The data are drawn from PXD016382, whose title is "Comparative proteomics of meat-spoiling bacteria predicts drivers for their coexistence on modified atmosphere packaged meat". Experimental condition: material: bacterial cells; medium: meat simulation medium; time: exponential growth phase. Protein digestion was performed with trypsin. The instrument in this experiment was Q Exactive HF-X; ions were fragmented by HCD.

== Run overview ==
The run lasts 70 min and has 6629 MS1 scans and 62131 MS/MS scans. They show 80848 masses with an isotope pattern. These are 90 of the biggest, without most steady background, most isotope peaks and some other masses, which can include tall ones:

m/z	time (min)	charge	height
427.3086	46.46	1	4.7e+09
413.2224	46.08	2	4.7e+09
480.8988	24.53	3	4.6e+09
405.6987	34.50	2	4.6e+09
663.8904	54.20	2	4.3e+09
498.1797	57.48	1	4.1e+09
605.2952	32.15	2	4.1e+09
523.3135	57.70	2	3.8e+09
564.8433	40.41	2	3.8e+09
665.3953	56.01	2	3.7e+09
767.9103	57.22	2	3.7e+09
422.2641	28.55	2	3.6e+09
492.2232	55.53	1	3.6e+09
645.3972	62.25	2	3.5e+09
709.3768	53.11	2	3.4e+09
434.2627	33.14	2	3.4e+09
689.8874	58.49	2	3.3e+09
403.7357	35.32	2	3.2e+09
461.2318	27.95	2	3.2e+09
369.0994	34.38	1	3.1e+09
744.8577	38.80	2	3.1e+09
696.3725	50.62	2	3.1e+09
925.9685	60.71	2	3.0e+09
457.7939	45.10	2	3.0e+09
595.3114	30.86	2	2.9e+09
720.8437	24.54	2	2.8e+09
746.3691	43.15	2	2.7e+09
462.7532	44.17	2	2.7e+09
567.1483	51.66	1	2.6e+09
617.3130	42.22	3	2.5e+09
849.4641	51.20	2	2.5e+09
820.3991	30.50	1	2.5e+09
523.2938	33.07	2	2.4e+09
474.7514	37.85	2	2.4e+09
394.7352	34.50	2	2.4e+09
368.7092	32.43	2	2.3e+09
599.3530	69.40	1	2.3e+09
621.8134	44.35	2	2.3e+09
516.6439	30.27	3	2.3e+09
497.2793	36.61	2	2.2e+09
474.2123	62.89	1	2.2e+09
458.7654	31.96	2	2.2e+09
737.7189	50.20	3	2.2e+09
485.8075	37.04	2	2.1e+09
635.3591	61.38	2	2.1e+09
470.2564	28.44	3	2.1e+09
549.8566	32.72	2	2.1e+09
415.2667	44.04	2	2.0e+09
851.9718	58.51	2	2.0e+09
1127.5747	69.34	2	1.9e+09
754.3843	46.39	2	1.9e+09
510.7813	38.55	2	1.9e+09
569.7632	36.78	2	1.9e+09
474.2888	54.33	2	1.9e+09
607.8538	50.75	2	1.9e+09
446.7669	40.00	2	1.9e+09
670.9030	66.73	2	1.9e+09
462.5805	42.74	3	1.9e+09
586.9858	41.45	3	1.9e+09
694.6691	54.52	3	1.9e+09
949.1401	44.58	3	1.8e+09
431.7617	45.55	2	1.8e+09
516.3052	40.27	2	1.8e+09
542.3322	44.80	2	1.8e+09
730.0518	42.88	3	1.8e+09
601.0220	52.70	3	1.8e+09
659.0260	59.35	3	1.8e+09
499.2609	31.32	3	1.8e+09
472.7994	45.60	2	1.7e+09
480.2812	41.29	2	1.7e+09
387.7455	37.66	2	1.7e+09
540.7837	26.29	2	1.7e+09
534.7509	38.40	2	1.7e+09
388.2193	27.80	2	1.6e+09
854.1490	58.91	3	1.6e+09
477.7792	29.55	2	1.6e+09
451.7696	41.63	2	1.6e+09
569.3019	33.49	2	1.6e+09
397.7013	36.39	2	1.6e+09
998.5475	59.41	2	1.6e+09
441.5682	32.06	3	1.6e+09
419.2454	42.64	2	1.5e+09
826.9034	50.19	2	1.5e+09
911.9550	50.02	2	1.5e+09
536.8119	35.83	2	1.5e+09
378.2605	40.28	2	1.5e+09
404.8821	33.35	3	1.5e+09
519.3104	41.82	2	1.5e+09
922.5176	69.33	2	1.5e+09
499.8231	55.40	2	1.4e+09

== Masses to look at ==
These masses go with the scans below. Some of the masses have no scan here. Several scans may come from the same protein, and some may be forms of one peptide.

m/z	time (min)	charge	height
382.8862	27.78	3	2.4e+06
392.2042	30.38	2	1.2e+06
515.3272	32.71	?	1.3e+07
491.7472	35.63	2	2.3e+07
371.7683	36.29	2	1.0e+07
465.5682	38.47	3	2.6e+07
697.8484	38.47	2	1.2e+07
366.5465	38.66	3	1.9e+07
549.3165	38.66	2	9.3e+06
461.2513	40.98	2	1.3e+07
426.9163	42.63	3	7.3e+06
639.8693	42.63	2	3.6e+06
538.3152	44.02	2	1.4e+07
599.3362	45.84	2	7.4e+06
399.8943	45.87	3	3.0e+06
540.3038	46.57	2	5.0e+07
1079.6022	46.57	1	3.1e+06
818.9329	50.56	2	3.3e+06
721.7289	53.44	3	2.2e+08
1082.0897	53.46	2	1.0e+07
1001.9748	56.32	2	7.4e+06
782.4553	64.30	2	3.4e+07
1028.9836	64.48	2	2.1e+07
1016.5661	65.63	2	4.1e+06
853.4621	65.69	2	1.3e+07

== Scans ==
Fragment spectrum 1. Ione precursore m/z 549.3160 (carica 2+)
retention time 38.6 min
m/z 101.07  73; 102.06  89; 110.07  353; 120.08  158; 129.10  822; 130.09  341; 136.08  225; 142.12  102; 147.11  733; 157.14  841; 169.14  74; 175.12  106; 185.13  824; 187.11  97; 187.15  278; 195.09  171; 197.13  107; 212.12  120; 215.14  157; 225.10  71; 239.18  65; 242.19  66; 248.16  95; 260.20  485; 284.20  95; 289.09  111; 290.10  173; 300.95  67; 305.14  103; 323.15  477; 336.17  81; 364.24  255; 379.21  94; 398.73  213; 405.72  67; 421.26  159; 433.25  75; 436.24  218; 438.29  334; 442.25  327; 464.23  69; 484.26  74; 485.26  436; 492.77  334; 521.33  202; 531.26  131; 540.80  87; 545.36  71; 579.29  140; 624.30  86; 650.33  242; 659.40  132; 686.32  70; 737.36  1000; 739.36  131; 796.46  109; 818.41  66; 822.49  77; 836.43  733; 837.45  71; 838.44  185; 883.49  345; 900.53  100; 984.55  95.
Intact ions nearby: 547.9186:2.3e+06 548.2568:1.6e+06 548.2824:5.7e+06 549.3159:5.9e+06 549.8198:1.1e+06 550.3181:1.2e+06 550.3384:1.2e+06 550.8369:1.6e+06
Proposed peptides:
#1 LTSHNWVLK, 99%
Protein: Thiol reductant ABC exporter subunit CydC (cydC, A0AAW9JLA8)
Fragment annotation: {"imm H": 110.07, "y1-H2O": 129.10, "y1-NH3": 130.09, "y1": 147.11, "a2": 187.15, "b2-H2O": 197.13, "b2": 215.14, "y2-H2O": 242.19, "y2": 260.20, "y6²⁺": 398.73, "y7-H2O²⁺": 433.25, "y7²⁺": 442.25, "y8-NH3²⁺": 484.26, "y8²⁺": 492.77, "precursor-NH3²⁺": 540.80, "y4": 545.36, "y5": 659.40, "b6": 739.36, "y6": 796.46, "b7": 838.44, "y7": 883.49}

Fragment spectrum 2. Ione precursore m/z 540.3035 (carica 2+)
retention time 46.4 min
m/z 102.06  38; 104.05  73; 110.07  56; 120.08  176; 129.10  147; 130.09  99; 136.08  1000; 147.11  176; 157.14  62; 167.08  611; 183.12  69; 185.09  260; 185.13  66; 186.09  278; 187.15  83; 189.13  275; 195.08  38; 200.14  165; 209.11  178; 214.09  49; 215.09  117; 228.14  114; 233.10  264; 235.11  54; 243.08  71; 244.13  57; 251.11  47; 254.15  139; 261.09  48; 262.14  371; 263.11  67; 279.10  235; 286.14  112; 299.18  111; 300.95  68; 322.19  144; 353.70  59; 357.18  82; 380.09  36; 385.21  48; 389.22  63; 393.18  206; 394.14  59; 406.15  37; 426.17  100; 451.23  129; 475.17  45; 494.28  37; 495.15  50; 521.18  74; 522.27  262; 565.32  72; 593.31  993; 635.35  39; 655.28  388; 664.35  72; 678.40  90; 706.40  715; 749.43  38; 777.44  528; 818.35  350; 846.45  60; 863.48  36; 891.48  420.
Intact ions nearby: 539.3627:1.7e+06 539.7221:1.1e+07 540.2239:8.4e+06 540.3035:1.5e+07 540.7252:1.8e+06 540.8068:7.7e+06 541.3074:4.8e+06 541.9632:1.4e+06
Proposed peptides:
#1 AHLEAAIANLG, 99%
Protein: Glutamate--tRNA ligase (gltX, A0AAW9K4M5)
Fragment annotation: {"imm E": 102.06, "imm H": 110.07, "y2": 189.13, "b2": 209.11, "y3-NH3": 286.14, "IAN internal": 299.18, "b3": 322.19, "b7²⁺": 353.70, "y4-NH3": 357.18, "LEAA internal": 385.21, "b8²⁺": 389.22, "b4": 451.23, "a5": 494.28, "b5": 522.27, "a6": 565.32, "b6": 593.31, "a7": 678.40, "b7": 706.40, "b8": 777.44, "a9": 863.48, "b9": 891.48}

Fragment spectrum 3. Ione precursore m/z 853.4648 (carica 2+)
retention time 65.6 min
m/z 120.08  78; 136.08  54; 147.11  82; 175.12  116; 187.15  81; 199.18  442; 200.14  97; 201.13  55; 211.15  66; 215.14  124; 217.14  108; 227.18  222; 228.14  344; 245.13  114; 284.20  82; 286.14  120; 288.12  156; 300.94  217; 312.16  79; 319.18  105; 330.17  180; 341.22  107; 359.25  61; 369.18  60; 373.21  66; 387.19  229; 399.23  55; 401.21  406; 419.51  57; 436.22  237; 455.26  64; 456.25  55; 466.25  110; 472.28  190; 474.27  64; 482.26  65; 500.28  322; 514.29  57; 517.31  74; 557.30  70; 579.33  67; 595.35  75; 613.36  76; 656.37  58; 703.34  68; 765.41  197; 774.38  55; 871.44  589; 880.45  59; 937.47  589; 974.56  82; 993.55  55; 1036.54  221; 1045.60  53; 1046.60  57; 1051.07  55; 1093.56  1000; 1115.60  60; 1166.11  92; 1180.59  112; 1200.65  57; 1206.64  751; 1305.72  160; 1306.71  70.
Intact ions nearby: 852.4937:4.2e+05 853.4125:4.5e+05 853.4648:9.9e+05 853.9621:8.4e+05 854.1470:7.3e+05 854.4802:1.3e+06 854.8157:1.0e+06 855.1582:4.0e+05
Proposed peptides:
#1 LTDAVLGVGDWLFSGR, 99%
Protein: Thiol reductant ABC exporter subunit CydC (cydC, A0AAW9JLA8)
Fragment annotation: {"imm F": 120.08, "y1": 175.12, "a2": 187.15, "b2": 215.14, "AVL internal": 284.20, "DAV internal": 286.14, "TDA internal": 288.12, "b3-H2O": 312.16, "y3": 319.18, "b3": 330.17, "AVLG internal": 341.22, "a4": 373.21, "TDAV internal": 387.19, "DAVL internal": 399.23, "b4": 401.21, "y4": 466.25, "a5": 472.28, "b5-H2O": 482.26, "b5": 500.28, "y5": 579.33, "b6-H2O": 595.35, "b6": 613.36, "y6": 765.41, "y7": 880.45, "y8": 937.47, "y9": 1036.54, "y10": 1093.56, "y11": 1206.64, "y12": 1305.72}

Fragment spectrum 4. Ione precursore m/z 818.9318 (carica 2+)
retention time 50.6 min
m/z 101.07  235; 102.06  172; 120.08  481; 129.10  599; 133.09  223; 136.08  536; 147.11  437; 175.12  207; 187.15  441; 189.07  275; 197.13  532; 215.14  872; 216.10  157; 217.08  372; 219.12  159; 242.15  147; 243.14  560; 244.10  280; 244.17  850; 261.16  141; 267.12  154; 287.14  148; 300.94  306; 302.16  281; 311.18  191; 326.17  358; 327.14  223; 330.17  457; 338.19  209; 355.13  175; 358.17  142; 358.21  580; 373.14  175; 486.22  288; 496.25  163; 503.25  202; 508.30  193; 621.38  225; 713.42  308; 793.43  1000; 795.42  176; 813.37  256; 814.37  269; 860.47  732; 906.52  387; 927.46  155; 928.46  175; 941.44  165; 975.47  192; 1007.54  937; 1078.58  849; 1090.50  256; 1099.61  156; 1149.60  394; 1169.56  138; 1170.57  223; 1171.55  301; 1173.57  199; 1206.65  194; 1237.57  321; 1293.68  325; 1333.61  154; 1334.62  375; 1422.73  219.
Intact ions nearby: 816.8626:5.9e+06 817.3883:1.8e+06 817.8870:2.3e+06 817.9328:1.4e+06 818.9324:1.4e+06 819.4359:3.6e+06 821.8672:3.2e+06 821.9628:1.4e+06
Proposed peptides:
#1 ITESQAFFNQINPK, 99%
Protein: Helix-turn-helix domain-containing protein (RAK27_08080, A0AAW9K8K8)
Fragment annotation: {"imm Q": 101.07, "imm E": 102.06, "imm F": 120.08, "y1-H2O": 129.10, "y1": 147.11, "a2": 187.15, "b2-H2O": 197.13, "b2": 215.14, "y2": 244.17, "SQA internal": 287.14, "b3-H2O": 326.17, "y3": 358.21, "y7": 860.47, "y8": 1007.54, "y9": 1078.58, "y10": 1206.65, "y11": 1293.68, "y12": 1422.73}

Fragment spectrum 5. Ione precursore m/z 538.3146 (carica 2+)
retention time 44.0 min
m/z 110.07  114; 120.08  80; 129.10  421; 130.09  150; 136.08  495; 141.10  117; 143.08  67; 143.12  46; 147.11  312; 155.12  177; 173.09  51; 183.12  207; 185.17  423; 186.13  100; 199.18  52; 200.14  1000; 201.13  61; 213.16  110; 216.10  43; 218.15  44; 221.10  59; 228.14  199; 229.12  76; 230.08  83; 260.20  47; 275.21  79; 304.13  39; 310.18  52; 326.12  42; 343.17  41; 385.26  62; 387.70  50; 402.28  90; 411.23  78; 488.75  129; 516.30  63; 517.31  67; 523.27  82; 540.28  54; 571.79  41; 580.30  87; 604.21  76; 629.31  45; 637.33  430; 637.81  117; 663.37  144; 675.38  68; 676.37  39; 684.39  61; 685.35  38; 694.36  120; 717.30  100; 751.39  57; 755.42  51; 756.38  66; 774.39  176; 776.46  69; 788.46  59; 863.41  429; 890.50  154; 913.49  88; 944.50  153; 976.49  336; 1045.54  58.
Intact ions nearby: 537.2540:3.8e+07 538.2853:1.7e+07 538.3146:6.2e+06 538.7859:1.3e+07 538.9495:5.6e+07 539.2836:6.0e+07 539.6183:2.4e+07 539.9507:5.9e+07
Proposed peptides:
#1 GKNLFMPIR, 90%
Protein: Glutamate--tRNA ligase (gltX, A0AAW9K4M5)
Fragment annotation: {"imm F": 120.08, "b2": 186.13, "y3": 385.26, "y4": 516.30, "y5": 663.37, "y6": 776.46, "y7": 890.50}
Likely interfering peptide: NILDNTGIHPETYK [z=3] - y1 147.11, b2 228.14, y2 310.18, y3 411.23, y5 637.33, y6 774.39, y8 944.50, y9 1045.54

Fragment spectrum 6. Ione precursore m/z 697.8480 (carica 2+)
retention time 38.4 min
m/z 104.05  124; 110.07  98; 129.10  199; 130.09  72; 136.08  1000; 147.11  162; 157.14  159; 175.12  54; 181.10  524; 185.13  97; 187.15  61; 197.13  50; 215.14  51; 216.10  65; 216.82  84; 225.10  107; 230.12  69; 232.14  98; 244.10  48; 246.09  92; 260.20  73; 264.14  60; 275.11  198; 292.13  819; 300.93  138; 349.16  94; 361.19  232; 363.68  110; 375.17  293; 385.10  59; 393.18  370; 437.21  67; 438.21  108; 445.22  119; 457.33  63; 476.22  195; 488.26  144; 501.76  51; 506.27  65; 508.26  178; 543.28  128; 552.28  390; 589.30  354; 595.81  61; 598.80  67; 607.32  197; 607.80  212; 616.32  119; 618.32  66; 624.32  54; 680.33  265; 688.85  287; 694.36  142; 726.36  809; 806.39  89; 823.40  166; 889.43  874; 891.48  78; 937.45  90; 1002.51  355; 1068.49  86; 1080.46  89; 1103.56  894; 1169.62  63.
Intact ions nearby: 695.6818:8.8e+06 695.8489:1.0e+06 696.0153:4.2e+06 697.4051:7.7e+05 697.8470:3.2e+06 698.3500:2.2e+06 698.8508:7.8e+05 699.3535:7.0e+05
Proposed peptides:
#1 YQTLYHLDRGE, 99%
Protein: Thiol reductant ABC exporter subunit CydC (cydC, A0AAW9JLA8)
Fragment annotation: {"imm H": 110.07, "imm Y": 136.08, "TL-CO internal": 187.15, "TL-H2O internal": 197.13, "TL internal": 215.14, "QT internal": 230.12, "a2": 264.14, "b2-NH3": 275.11, "b2": 292.13, "y3": 361.19, "y6²⁺": 363.68, "b3-H2O": 375.17, "b3": 393.18, "y7²⁺": 445.22, "y4": 476.22, "b4-H2O": 488.26, "y8²⁺": 501.76, "b4": 506.27, "y9-H2O²⁺": 543.28, "y9²⁺": 552.28, "y5": 589.30, "b9²⁺": 595.81, "y10-NH3²⁺": 607.80, "y10²⁺": 616.32, "b10²⁺": 624.32, "precursor-H2O²⁺": 688.85, "y6": 726.36, "b6": 806.39, "y7": 889.43, "y8": 1002.51, "y9": 1103.56}

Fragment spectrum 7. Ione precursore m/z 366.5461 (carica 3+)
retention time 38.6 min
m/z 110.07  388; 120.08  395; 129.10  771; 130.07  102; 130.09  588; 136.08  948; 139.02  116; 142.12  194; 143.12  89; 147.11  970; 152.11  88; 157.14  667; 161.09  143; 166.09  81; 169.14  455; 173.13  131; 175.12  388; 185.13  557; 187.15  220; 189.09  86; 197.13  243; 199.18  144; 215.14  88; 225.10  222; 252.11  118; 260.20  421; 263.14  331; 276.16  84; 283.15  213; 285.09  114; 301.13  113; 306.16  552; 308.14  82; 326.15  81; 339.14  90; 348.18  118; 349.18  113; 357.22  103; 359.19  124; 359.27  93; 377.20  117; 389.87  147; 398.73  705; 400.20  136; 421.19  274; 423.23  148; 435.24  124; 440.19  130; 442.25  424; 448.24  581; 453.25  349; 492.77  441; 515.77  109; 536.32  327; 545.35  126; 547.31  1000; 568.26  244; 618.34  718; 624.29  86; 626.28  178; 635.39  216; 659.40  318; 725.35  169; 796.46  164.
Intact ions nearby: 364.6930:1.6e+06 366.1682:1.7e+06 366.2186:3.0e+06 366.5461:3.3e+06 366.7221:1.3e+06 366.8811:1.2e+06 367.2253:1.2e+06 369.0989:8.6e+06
The same neutral mass as scan 1, at another charge and at about the same time. The peaks in common include that scan's y1, y2, y4, y5, y6, y6²⁺, y7²⁺ and y8²⁺.
Proposed peptides:
#1 LTSHNWVLK, 99%
Protein: Thiol reductant ABC exporter subunit CydC (cydC, A0AAW9JLA8)
Fragment annotation: {"imm H": 110.07, "y1-H2O": 129.10, "y1-NH3": 130.09, "y1": 147.11, "a2": 187.15, "b2-H2O": 197.13, "b2": 215.14, "y2": 260.20, "TSH-H2O internal": 308.14, "TSH internal": 326.15, "SHN internal": 339.14, "y3": 359.27, "y6²⁺": 398.73, "NWV internal": 400.20, "TSHN internal": 440.19, "y7²⁺": 442.25, "y8²⁺": 492.77, "y4": 545.35, "y5": 659.40, "y6": 796.46}

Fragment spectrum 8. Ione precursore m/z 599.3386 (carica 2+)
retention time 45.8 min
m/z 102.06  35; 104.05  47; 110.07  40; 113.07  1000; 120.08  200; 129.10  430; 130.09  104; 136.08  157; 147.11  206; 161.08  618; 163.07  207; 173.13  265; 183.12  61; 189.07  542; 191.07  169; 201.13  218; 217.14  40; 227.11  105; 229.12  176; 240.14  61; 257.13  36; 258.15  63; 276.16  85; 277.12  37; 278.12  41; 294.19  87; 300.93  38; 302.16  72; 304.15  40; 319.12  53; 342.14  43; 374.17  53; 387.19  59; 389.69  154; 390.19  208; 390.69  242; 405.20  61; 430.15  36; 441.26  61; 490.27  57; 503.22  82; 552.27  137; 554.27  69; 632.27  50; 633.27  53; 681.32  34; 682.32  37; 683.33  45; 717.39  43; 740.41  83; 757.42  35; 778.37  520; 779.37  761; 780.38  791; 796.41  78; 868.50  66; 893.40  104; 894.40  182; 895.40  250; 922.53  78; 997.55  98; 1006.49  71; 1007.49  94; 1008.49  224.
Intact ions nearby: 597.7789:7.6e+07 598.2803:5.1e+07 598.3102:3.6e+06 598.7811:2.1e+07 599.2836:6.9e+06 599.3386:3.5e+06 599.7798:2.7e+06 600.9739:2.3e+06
Proposed peptides:
#1 SLEKDAIFFK, 99%
Protein: Thiol reductant ABC exporter subunit CydC (cydC, A0AAW9JLA8)
Fragment annotation: {"imm E": 102.06, "imm F": 120.08, "y1-H2O": 129.10, "y1-NH3": 130.09, "y1": 147.11, "a2": 173.13, "b2-H2O": 183.12, "b2": 201.13, "y2": 294.19, "y3": 441.26, "y8-H2O²⁺": 490.27, "y6": 740.41, "b7": 757.42, "y7": 868.50, "y8": 997.55}
Likely interfering peptide: GMLDPEFEEK [z=2] - b2 189.07, y2 276.16, b3 302.16, y3 405.20, y4 552.27, y5 681.32, y6 778.37, y7 893.40, y8 1006.49

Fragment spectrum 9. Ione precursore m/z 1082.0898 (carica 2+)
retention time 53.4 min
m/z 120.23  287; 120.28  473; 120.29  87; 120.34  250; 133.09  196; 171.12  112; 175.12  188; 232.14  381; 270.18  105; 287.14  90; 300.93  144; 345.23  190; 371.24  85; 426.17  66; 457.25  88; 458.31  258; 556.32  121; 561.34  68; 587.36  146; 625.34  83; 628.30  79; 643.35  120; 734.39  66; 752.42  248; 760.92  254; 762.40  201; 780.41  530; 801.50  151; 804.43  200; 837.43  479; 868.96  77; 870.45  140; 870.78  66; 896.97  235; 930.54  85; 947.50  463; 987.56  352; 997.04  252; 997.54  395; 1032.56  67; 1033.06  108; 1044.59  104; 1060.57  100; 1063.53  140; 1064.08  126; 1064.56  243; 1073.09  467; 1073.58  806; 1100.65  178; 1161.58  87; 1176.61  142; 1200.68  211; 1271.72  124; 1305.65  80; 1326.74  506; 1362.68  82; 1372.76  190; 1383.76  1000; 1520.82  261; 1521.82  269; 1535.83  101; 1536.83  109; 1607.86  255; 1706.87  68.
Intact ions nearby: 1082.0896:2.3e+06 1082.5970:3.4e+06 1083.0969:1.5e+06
Proposed peptides:
#1 VAVTGQSHGPELGETIELLGR, 99%
Protein: Glutamate--tRNA ligase (gltX, A0AAW9K4M5)
Fragment annotation: {"b2": 171.12, "y1": 175.12, "y2": 232.14, "b3": 270.18, "TGQ internal": 287.14, "y3": 345.23, "b4": 371.24, "y4": 458.31, "b6": 556.32, "y5": 587.36, "b7-H2O": 625.34, "b7": 643.35, "a8": 752.42, "y14²⁺": 760.92, "b8-H2O": 762.40, "b8": 780.41, "y7": 801.50, "y15²⁺": 804.43, "b9": 837.43, "y17²⁺": 896.97, "y8": 930.54, "y18²⁺": 947.50, "y9": 987.56, "y19²⁺": 997.04, "y19²⁺ 13C": 997.54, "y20²⁺": 1032.56, "y20²⁺ 13C": 1033.06, "b11": 1063.53, "precursor-H2O²⁺": 1073.09, "precursor-NH3²⁺": 1073.58, "y10": 1100.65, "b12": 1176.61, "y12": 1326.74, "b14": 1362.68, "y13": 1383.76, "y14": 1520.82, "y14 13C": 1521.82, "y15": 1607.86}

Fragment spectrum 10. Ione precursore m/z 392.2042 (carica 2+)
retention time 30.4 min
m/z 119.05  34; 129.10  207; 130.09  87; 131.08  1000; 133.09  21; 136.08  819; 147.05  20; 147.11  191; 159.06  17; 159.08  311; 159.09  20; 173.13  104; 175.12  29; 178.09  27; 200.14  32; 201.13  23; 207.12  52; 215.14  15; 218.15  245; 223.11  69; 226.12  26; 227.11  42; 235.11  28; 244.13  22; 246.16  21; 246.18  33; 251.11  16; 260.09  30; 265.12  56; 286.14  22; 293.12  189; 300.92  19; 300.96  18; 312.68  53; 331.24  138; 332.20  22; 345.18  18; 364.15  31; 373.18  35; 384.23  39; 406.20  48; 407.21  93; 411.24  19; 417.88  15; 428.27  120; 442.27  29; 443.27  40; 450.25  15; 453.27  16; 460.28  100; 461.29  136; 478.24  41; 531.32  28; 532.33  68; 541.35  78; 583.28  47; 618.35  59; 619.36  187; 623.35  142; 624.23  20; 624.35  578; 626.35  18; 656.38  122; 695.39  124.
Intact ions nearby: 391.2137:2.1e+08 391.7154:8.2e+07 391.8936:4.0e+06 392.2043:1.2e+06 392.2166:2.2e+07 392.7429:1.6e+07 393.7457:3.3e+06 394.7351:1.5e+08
Proposed peptides: not identified

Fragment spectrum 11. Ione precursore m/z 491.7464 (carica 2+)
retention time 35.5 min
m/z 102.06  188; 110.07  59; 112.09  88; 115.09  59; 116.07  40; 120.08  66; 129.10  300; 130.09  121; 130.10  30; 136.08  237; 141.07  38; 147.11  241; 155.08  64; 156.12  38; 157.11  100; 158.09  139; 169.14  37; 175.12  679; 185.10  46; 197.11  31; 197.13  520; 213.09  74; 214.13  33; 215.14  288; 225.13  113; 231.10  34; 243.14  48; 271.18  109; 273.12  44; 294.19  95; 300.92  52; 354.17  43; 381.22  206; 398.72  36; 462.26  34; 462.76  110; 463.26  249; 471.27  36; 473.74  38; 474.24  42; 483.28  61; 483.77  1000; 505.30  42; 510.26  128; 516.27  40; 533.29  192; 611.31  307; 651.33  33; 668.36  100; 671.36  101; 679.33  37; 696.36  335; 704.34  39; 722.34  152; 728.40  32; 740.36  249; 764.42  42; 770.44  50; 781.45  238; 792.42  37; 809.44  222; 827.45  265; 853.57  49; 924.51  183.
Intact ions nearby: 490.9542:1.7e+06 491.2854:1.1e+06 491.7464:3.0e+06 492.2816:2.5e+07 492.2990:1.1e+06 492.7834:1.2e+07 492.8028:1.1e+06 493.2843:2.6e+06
Proposed peptides:
#1 ELETESFK, 99%
Protein: Thiol reductant ABC exporter subunit CydC (cydC, A0AAW9JLA8)
Fragment annotation: {"a1": 102.06, "imm F": 120.08, "y1-H2O": 129.10, "y1-NH3": 130.09, "y1": 147.11, "a2": 215.14, "b2-H2O": 225.13, "b2": 243.14, "y2": 294.19, "b3-H2O": 354.17, "y3": 381.22, "y4": 510.26, "y5": 611.31, "y6-H2O": 722.34, "y6": 740.36}

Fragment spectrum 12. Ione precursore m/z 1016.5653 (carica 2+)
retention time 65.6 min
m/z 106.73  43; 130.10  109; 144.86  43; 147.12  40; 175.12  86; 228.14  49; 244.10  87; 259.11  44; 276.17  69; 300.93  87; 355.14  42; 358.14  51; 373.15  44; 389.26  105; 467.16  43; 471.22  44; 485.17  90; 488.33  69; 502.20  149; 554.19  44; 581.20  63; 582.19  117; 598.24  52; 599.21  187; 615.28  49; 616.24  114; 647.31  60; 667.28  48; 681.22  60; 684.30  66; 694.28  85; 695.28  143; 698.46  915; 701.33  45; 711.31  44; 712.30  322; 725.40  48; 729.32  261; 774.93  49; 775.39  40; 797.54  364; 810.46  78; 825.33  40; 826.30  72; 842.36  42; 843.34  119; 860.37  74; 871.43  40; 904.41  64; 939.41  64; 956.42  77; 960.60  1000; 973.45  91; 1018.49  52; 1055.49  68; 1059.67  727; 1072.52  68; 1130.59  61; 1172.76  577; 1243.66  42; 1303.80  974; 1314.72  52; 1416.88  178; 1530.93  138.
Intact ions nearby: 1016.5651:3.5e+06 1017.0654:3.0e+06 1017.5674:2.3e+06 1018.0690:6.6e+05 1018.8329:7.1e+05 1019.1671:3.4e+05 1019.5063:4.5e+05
Proposed peptides:
#1 NGSNENIMLVYVPIVLTR, 99%
Protein: Thiol reductant ABC exporter subunit CydC (cydC, A0AAW9JLA8)
Fragment annotation: {"y1": 175.12, "NI internal": 228.14, "NE internal": 244.10, "b3": 259.11, "y2": 276.17, "b4-H2O": 355.14, "NEN internal": 358.14, "b4": 373.15, "y3": 389.26, "NENI internal": 471.22, "b5-NH3": 485.17, "y4": 488.33, "b5": 502.20, "b6-NH3": 599.21, "b6": 616.24, "y6": 698.46, "a7": 701.33, "b7-H2O": 711.31, "b7-NH3": 712.30, "b7": 729.32, "y7": 797.54, "b8-H2O": 842.36, "b8-NH3": 843.34, "b8": 860.37, "b9-NH3": 956.42, "y8": 960.60, "b9": 973.45, "b10-NH3": 1055.49, "y9": 1059.67, "b10": 1072.52, "y10": 1172.76, "y11": 1303.80, "y12": 1416.88, "y13": 1530.93}

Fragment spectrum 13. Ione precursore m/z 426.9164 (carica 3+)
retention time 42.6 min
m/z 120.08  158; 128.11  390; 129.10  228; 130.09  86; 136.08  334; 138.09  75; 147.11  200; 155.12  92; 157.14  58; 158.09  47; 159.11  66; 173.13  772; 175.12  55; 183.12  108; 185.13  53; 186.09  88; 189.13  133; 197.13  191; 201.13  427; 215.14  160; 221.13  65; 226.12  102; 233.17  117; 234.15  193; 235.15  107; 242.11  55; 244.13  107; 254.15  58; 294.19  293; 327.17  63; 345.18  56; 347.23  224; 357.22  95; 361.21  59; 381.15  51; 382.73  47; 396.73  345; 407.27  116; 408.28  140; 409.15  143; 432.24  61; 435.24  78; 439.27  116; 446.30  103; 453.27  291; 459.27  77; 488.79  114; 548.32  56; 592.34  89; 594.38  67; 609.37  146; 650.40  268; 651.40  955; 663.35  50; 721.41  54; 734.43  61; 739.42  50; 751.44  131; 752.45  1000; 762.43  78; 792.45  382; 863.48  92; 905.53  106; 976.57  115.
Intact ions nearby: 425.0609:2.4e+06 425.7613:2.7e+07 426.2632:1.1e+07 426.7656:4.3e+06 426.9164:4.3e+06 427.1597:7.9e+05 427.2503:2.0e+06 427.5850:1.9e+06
Compared with scan 2, the neutral mass is about 199.13 Da heavier. Shared peaks include scan 2's y2. Shifted by that mass, divided by the ion's charge: that scan's b5 to 721.41 (b7 here), b6 to 792.45 (b8 here), b7 to 905.53 (b9 here), b7²⁺ to 453.27 (b9²⁺ here), b8 to 976.57 (b10 here).
Proposed peptides:
#1 AKAHLEAAIANLG, 90%
Protein: Glutamate--tRNA ligase (gltX, A0AAW9K4M5)
Fragment annotation: {"b2-NH3": 183.12, "y2": 189.13, "b3-NH3": 254.15, "b7²⁺": 361.21, "b8²⁺": 396.73, "b9²⁺": 453.27, "b10²⁺": 488.79, "b7": 721.41, "b8": 792.45, "b9": 905.53, "b10": 976.57}

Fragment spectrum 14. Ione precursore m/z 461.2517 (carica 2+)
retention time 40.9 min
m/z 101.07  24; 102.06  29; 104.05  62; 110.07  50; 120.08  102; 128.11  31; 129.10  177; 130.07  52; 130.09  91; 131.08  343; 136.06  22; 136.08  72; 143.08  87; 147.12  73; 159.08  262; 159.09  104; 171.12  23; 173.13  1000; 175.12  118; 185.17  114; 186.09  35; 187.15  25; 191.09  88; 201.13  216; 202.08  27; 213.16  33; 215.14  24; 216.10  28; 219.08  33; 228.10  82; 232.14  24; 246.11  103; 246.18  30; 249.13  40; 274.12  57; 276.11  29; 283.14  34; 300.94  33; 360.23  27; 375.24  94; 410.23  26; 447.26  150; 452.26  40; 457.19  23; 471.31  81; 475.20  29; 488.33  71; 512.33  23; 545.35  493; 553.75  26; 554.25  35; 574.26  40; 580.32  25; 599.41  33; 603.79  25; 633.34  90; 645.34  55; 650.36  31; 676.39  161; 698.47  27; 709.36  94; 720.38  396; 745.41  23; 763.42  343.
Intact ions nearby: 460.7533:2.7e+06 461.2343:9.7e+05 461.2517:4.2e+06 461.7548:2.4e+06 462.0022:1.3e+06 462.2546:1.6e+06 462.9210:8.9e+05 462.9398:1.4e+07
Proposed peptides:
#1 SASMGISIR, 99%
Protein: Thiol reductant ABC exporter subunit CydC (cydC, A0AAW9JLA8)
Fragment annotation: {"imm M": 104.05, "a2": 131.08, "b2": 159.08, "y1": 175.12, "b3-H2O": 228.10, "b3": 246.11, "SMG internal": 276.11, "y3": 375.24, "y4": 488.33, "y5": 545.35, "y6": 676.39, "y7-H2O": 745.41, "y7": 763.42}

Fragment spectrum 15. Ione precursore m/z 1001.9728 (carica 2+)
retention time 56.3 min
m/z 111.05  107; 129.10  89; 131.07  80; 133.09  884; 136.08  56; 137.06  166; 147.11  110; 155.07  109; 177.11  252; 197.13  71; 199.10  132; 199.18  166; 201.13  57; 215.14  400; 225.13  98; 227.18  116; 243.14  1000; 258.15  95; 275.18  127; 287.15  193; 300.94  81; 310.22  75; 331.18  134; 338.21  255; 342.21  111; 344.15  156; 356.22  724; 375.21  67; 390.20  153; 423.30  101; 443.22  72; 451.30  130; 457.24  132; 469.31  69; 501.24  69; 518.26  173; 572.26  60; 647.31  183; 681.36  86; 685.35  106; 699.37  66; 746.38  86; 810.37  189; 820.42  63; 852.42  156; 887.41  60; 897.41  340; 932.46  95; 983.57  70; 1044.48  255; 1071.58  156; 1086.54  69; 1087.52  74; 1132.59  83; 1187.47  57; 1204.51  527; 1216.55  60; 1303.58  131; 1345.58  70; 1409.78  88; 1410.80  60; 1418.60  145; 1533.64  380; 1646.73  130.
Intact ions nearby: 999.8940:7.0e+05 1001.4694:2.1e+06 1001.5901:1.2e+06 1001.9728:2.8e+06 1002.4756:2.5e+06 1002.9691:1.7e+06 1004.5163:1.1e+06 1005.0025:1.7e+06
Proposed peptides:
#1 ELLIDDVC(+57.02)FSYEQDQK isolated at M+1, 99%
Protein: Thiol reductant ABC exporter subunit CydC (cydC, A0AAW9JLA8)
Fragment annotation: {"y1-H2O": 129.10, "imm Y": 136.08, "y1": 147.11, "LL-CO internal": 199.18, "a2": 215.14, "b2-H2O": 225.13, "LL internal": 227.18, "b2": 243.14, "y2-NH3": 258.15, "y2": 275.18, "b3-H2O": 338.21, "LID internal": 342.21, "IDD internal": 344.15, "b3": 356.22, "y3": 390.20, "IDDV internal": 443.22, "b4-H2O": 451.30, "LIDD internal": 457.24, "b4": 469.31, "y4-NH3": 501.24, "y4": 518.26, "y5": 647.31, "b6-H2O": 681.36, "b6": 699.37, "y6": 810.37, "y7": 897.41, "y8": 1044.48, "y9": 1204.51, "y10": 1303.58, "y11": 1418.60, "y12": 1533.64, "y13": 1646.73}

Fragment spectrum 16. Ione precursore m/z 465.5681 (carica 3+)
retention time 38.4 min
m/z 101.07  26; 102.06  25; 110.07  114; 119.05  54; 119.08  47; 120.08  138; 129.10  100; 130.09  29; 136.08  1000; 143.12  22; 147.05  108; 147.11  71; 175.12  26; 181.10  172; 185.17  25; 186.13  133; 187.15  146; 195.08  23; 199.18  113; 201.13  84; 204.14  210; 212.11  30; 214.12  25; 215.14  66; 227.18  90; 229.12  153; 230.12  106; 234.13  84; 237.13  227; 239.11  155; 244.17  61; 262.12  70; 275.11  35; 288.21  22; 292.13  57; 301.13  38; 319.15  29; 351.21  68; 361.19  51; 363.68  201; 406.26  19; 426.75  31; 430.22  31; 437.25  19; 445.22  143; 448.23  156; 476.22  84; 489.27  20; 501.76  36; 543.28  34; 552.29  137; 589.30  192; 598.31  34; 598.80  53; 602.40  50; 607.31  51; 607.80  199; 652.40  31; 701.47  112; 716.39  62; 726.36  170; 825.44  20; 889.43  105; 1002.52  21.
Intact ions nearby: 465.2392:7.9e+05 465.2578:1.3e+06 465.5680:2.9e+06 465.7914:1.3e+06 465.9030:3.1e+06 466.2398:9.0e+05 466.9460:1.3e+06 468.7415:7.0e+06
Same neutral mass as scan 6, in a different charge state and at about the same time. Recurring here: that scan's y5, y6, y6²⁺, y7, y7²⁺, y8, y8²⁺ and y9²⁺.
Proposed peptides:
#1 YQTLYHLDRGE, 99%
Protein: Thiol reductant ABC exporter subunit CydC (cydC, A0AAW9JLA8)
Fragment annotation: {"imm Q": 101.07, "imm E": 102.06, "imm H": 110.07, "imm Y": 136.08, "y3²⁺": 181.10, "TL-CO internal": 187.15, "LD-CO internal": 201.13, "QT-H2O internal": 212.11, "TL internal": 215.14, "LD internal": 229.12, "QT internal": 230.12, "b2-NH3": 275.11, "b2": 292.13, "y3": 361.19, "y6²⁺": 363.68, "y7²⁺": 445.22, "y4": 476.22, "y8²⁺": 501.76, "y9-H2O²⁺": 543.28, "y9²⁺": 552.29, "y5": 589.30, "y10-H2O²⁺": 607.31, "y10-NH3²⁺": 607.80, "y6": 726.36, "y7": 889.43, "y8": 1002.52}

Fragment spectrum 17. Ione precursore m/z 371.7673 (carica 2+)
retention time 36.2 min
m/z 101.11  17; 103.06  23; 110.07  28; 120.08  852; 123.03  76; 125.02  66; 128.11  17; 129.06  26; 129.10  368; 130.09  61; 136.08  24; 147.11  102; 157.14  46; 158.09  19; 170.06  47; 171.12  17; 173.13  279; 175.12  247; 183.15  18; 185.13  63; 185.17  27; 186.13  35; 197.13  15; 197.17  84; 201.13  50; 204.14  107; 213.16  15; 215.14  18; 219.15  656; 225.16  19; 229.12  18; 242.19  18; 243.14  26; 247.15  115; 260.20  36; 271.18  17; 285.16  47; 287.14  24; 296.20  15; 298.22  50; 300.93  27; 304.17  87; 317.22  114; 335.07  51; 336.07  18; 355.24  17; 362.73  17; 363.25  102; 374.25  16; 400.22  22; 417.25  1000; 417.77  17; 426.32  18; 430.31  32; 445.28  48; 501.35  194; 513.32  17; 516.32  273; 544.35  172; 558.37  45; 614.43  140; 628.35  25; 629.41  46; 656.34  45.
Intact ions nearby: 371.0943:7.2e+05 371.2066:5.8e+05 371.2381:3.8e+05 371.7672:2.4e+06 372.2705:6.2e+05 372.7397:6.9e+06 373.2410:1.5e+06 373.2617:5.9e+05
Proposed peptides:
#1 KIAILGK, 85%
#2 anything else, 15%
Protein: Thiol reductant ABC exporter subunit CydC (cydC, A0AAW9JLA8)
Fragment annotation: {"a1": 101.11, "y1-H2O": 129.10, "y1-NH3": 130.09, "y1": 147.11, "y2-H2O": 186.13, "y2": 204.14, "b2-NH3": 225.16, "b2": 242.19, "b3-NH3": 296.20, "y3": 317.22, "precursor-NH3²⁺": 363.25, "b4": 426.32, "y4": 430.31, "y5": 501.35, "y6": 614.43}

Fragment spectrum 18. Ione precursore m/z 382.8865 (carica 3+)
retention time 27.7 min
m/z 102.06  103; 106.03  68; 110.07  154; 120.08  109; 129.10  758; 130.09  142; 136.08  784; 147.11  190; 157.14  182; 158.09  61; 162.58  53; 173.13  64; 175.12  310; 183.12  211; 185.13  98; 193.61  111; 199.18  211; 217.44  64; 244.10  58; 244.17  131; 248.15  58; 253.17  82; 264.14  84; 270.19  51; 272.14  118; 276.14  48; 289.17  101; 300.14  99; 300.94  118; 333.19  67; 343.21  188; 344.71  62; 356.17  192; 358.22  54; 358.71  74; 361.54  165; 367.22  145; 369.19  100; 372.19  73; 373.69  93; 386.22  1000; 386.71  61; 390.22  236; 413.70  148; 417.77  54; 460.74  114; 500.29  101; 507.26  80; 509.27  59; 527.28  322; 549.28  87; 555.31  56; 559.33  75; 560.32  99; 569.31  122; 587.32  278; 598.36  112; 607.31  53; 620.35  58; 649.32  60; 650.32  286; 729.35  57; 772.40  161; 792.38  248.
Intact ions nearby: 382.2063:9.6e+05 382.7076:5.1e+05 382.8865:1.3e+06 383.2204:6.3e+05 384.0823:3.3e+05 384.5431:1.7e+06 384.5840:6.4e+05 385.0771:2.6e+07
Proposed peptides:
#1 LLKNEYPNR, 99%
Protein: Helix-turn-helix domain-containing protein (RAK27_08080, A0AAW9K8K8)
Fragment annotation: {"imm E": 102.06, "imm Y": 136.08, "y1-NH3": 158.09, "y1": 175.12, "y3²⁺": 193.61, "a2": 199.18, "y2-NH3": 272.14, "y2": 289.17, "y3-NH3": 369.19, "KNE internal": 372.19, "y3": 386.22, "y7²⁺": 460.74, "y4": 549.28, "b5": 598.36, "y6": 792.38}

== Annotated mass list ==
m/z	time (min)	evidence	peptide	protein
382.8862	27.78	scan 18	LLKNEYPNR	Helix-turn-helix domain-containing protein (A0AAW9K8K8)
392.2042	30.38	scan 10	not assigned	-
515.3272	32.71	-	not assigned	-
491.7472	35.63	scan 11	ELETESFK	cydC
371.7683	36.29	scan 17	KIAILGK	cydC
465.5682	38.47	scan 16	YQTLYHLDRGE	cydC
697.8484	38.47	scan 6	YQTLYHLDRGE	cydC
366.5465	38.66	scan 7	LTSHNWVLK	cydC
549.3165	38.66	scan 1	LTSHNWVLK	cydC
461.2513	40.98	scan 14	SASMGISIR	cydC
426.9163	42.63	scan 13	AKAHLEAAIANLG	gltX
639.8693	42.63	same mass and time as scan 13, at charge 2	AKAHLEAAIANLG	gltX
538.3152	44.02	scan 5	GKNLFMPIR	gltX
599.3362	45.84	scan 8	SLEKDAIFFK	cydC
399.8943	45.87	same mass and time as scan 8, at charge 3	SLEKDAIFFK	cydC
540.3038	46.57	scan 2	AHLEAAIANLG	gltX
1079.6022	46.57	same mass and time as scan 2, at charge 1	AHLEAAIANLG	gltX
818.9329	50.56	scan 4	ITESQAFFNQINPK	Helix-turn-helix domain-containing protein (A0AAW9K8K8)
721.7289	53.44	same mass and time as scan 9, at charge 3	VAVTGQSHGPELGETIELLGR	gltX
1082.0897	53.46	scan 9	VAVTGQSHGPELGETIELLGR	gltX
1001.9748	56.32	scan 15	ELLIDDVC(+57.02)FSYEQDQK isolated at M+1	cydC
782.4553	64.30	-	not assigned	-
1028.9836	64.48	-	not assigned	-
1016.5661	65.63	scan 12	NGSNENIMLVYVPIVLTR	cydC
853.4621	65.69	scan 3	LTDAVLGVGDWLFSGR	cydC

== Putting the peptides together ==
- Scans 1, 3, 6, 7, 8, 11, 12, 14, 15, 16 and 17: 9 peptides of Thiol reductant ABC exporter subunit CydC (cydC, A0AAW9JLA8). These scans cover residues 58-84, 99-107, 119-128, 220-235, 353-376, 391-397 and 590-600 of its 600 residues.
- Scans 2, 5, 9 and 13: 4 peptides of Glutamate--tRNA ligase (gltX, A0AAW9K4M5). These scans cover residues 446-475 and 478-490 of its 490 residues.
- Scans 4 and 18: 2 peptides of Helix-turn-helix domain-containing protein (RAK27_08080, A0AAW9K8K8). These scans cover residues 18-26 and 242-255 of its 500 residues.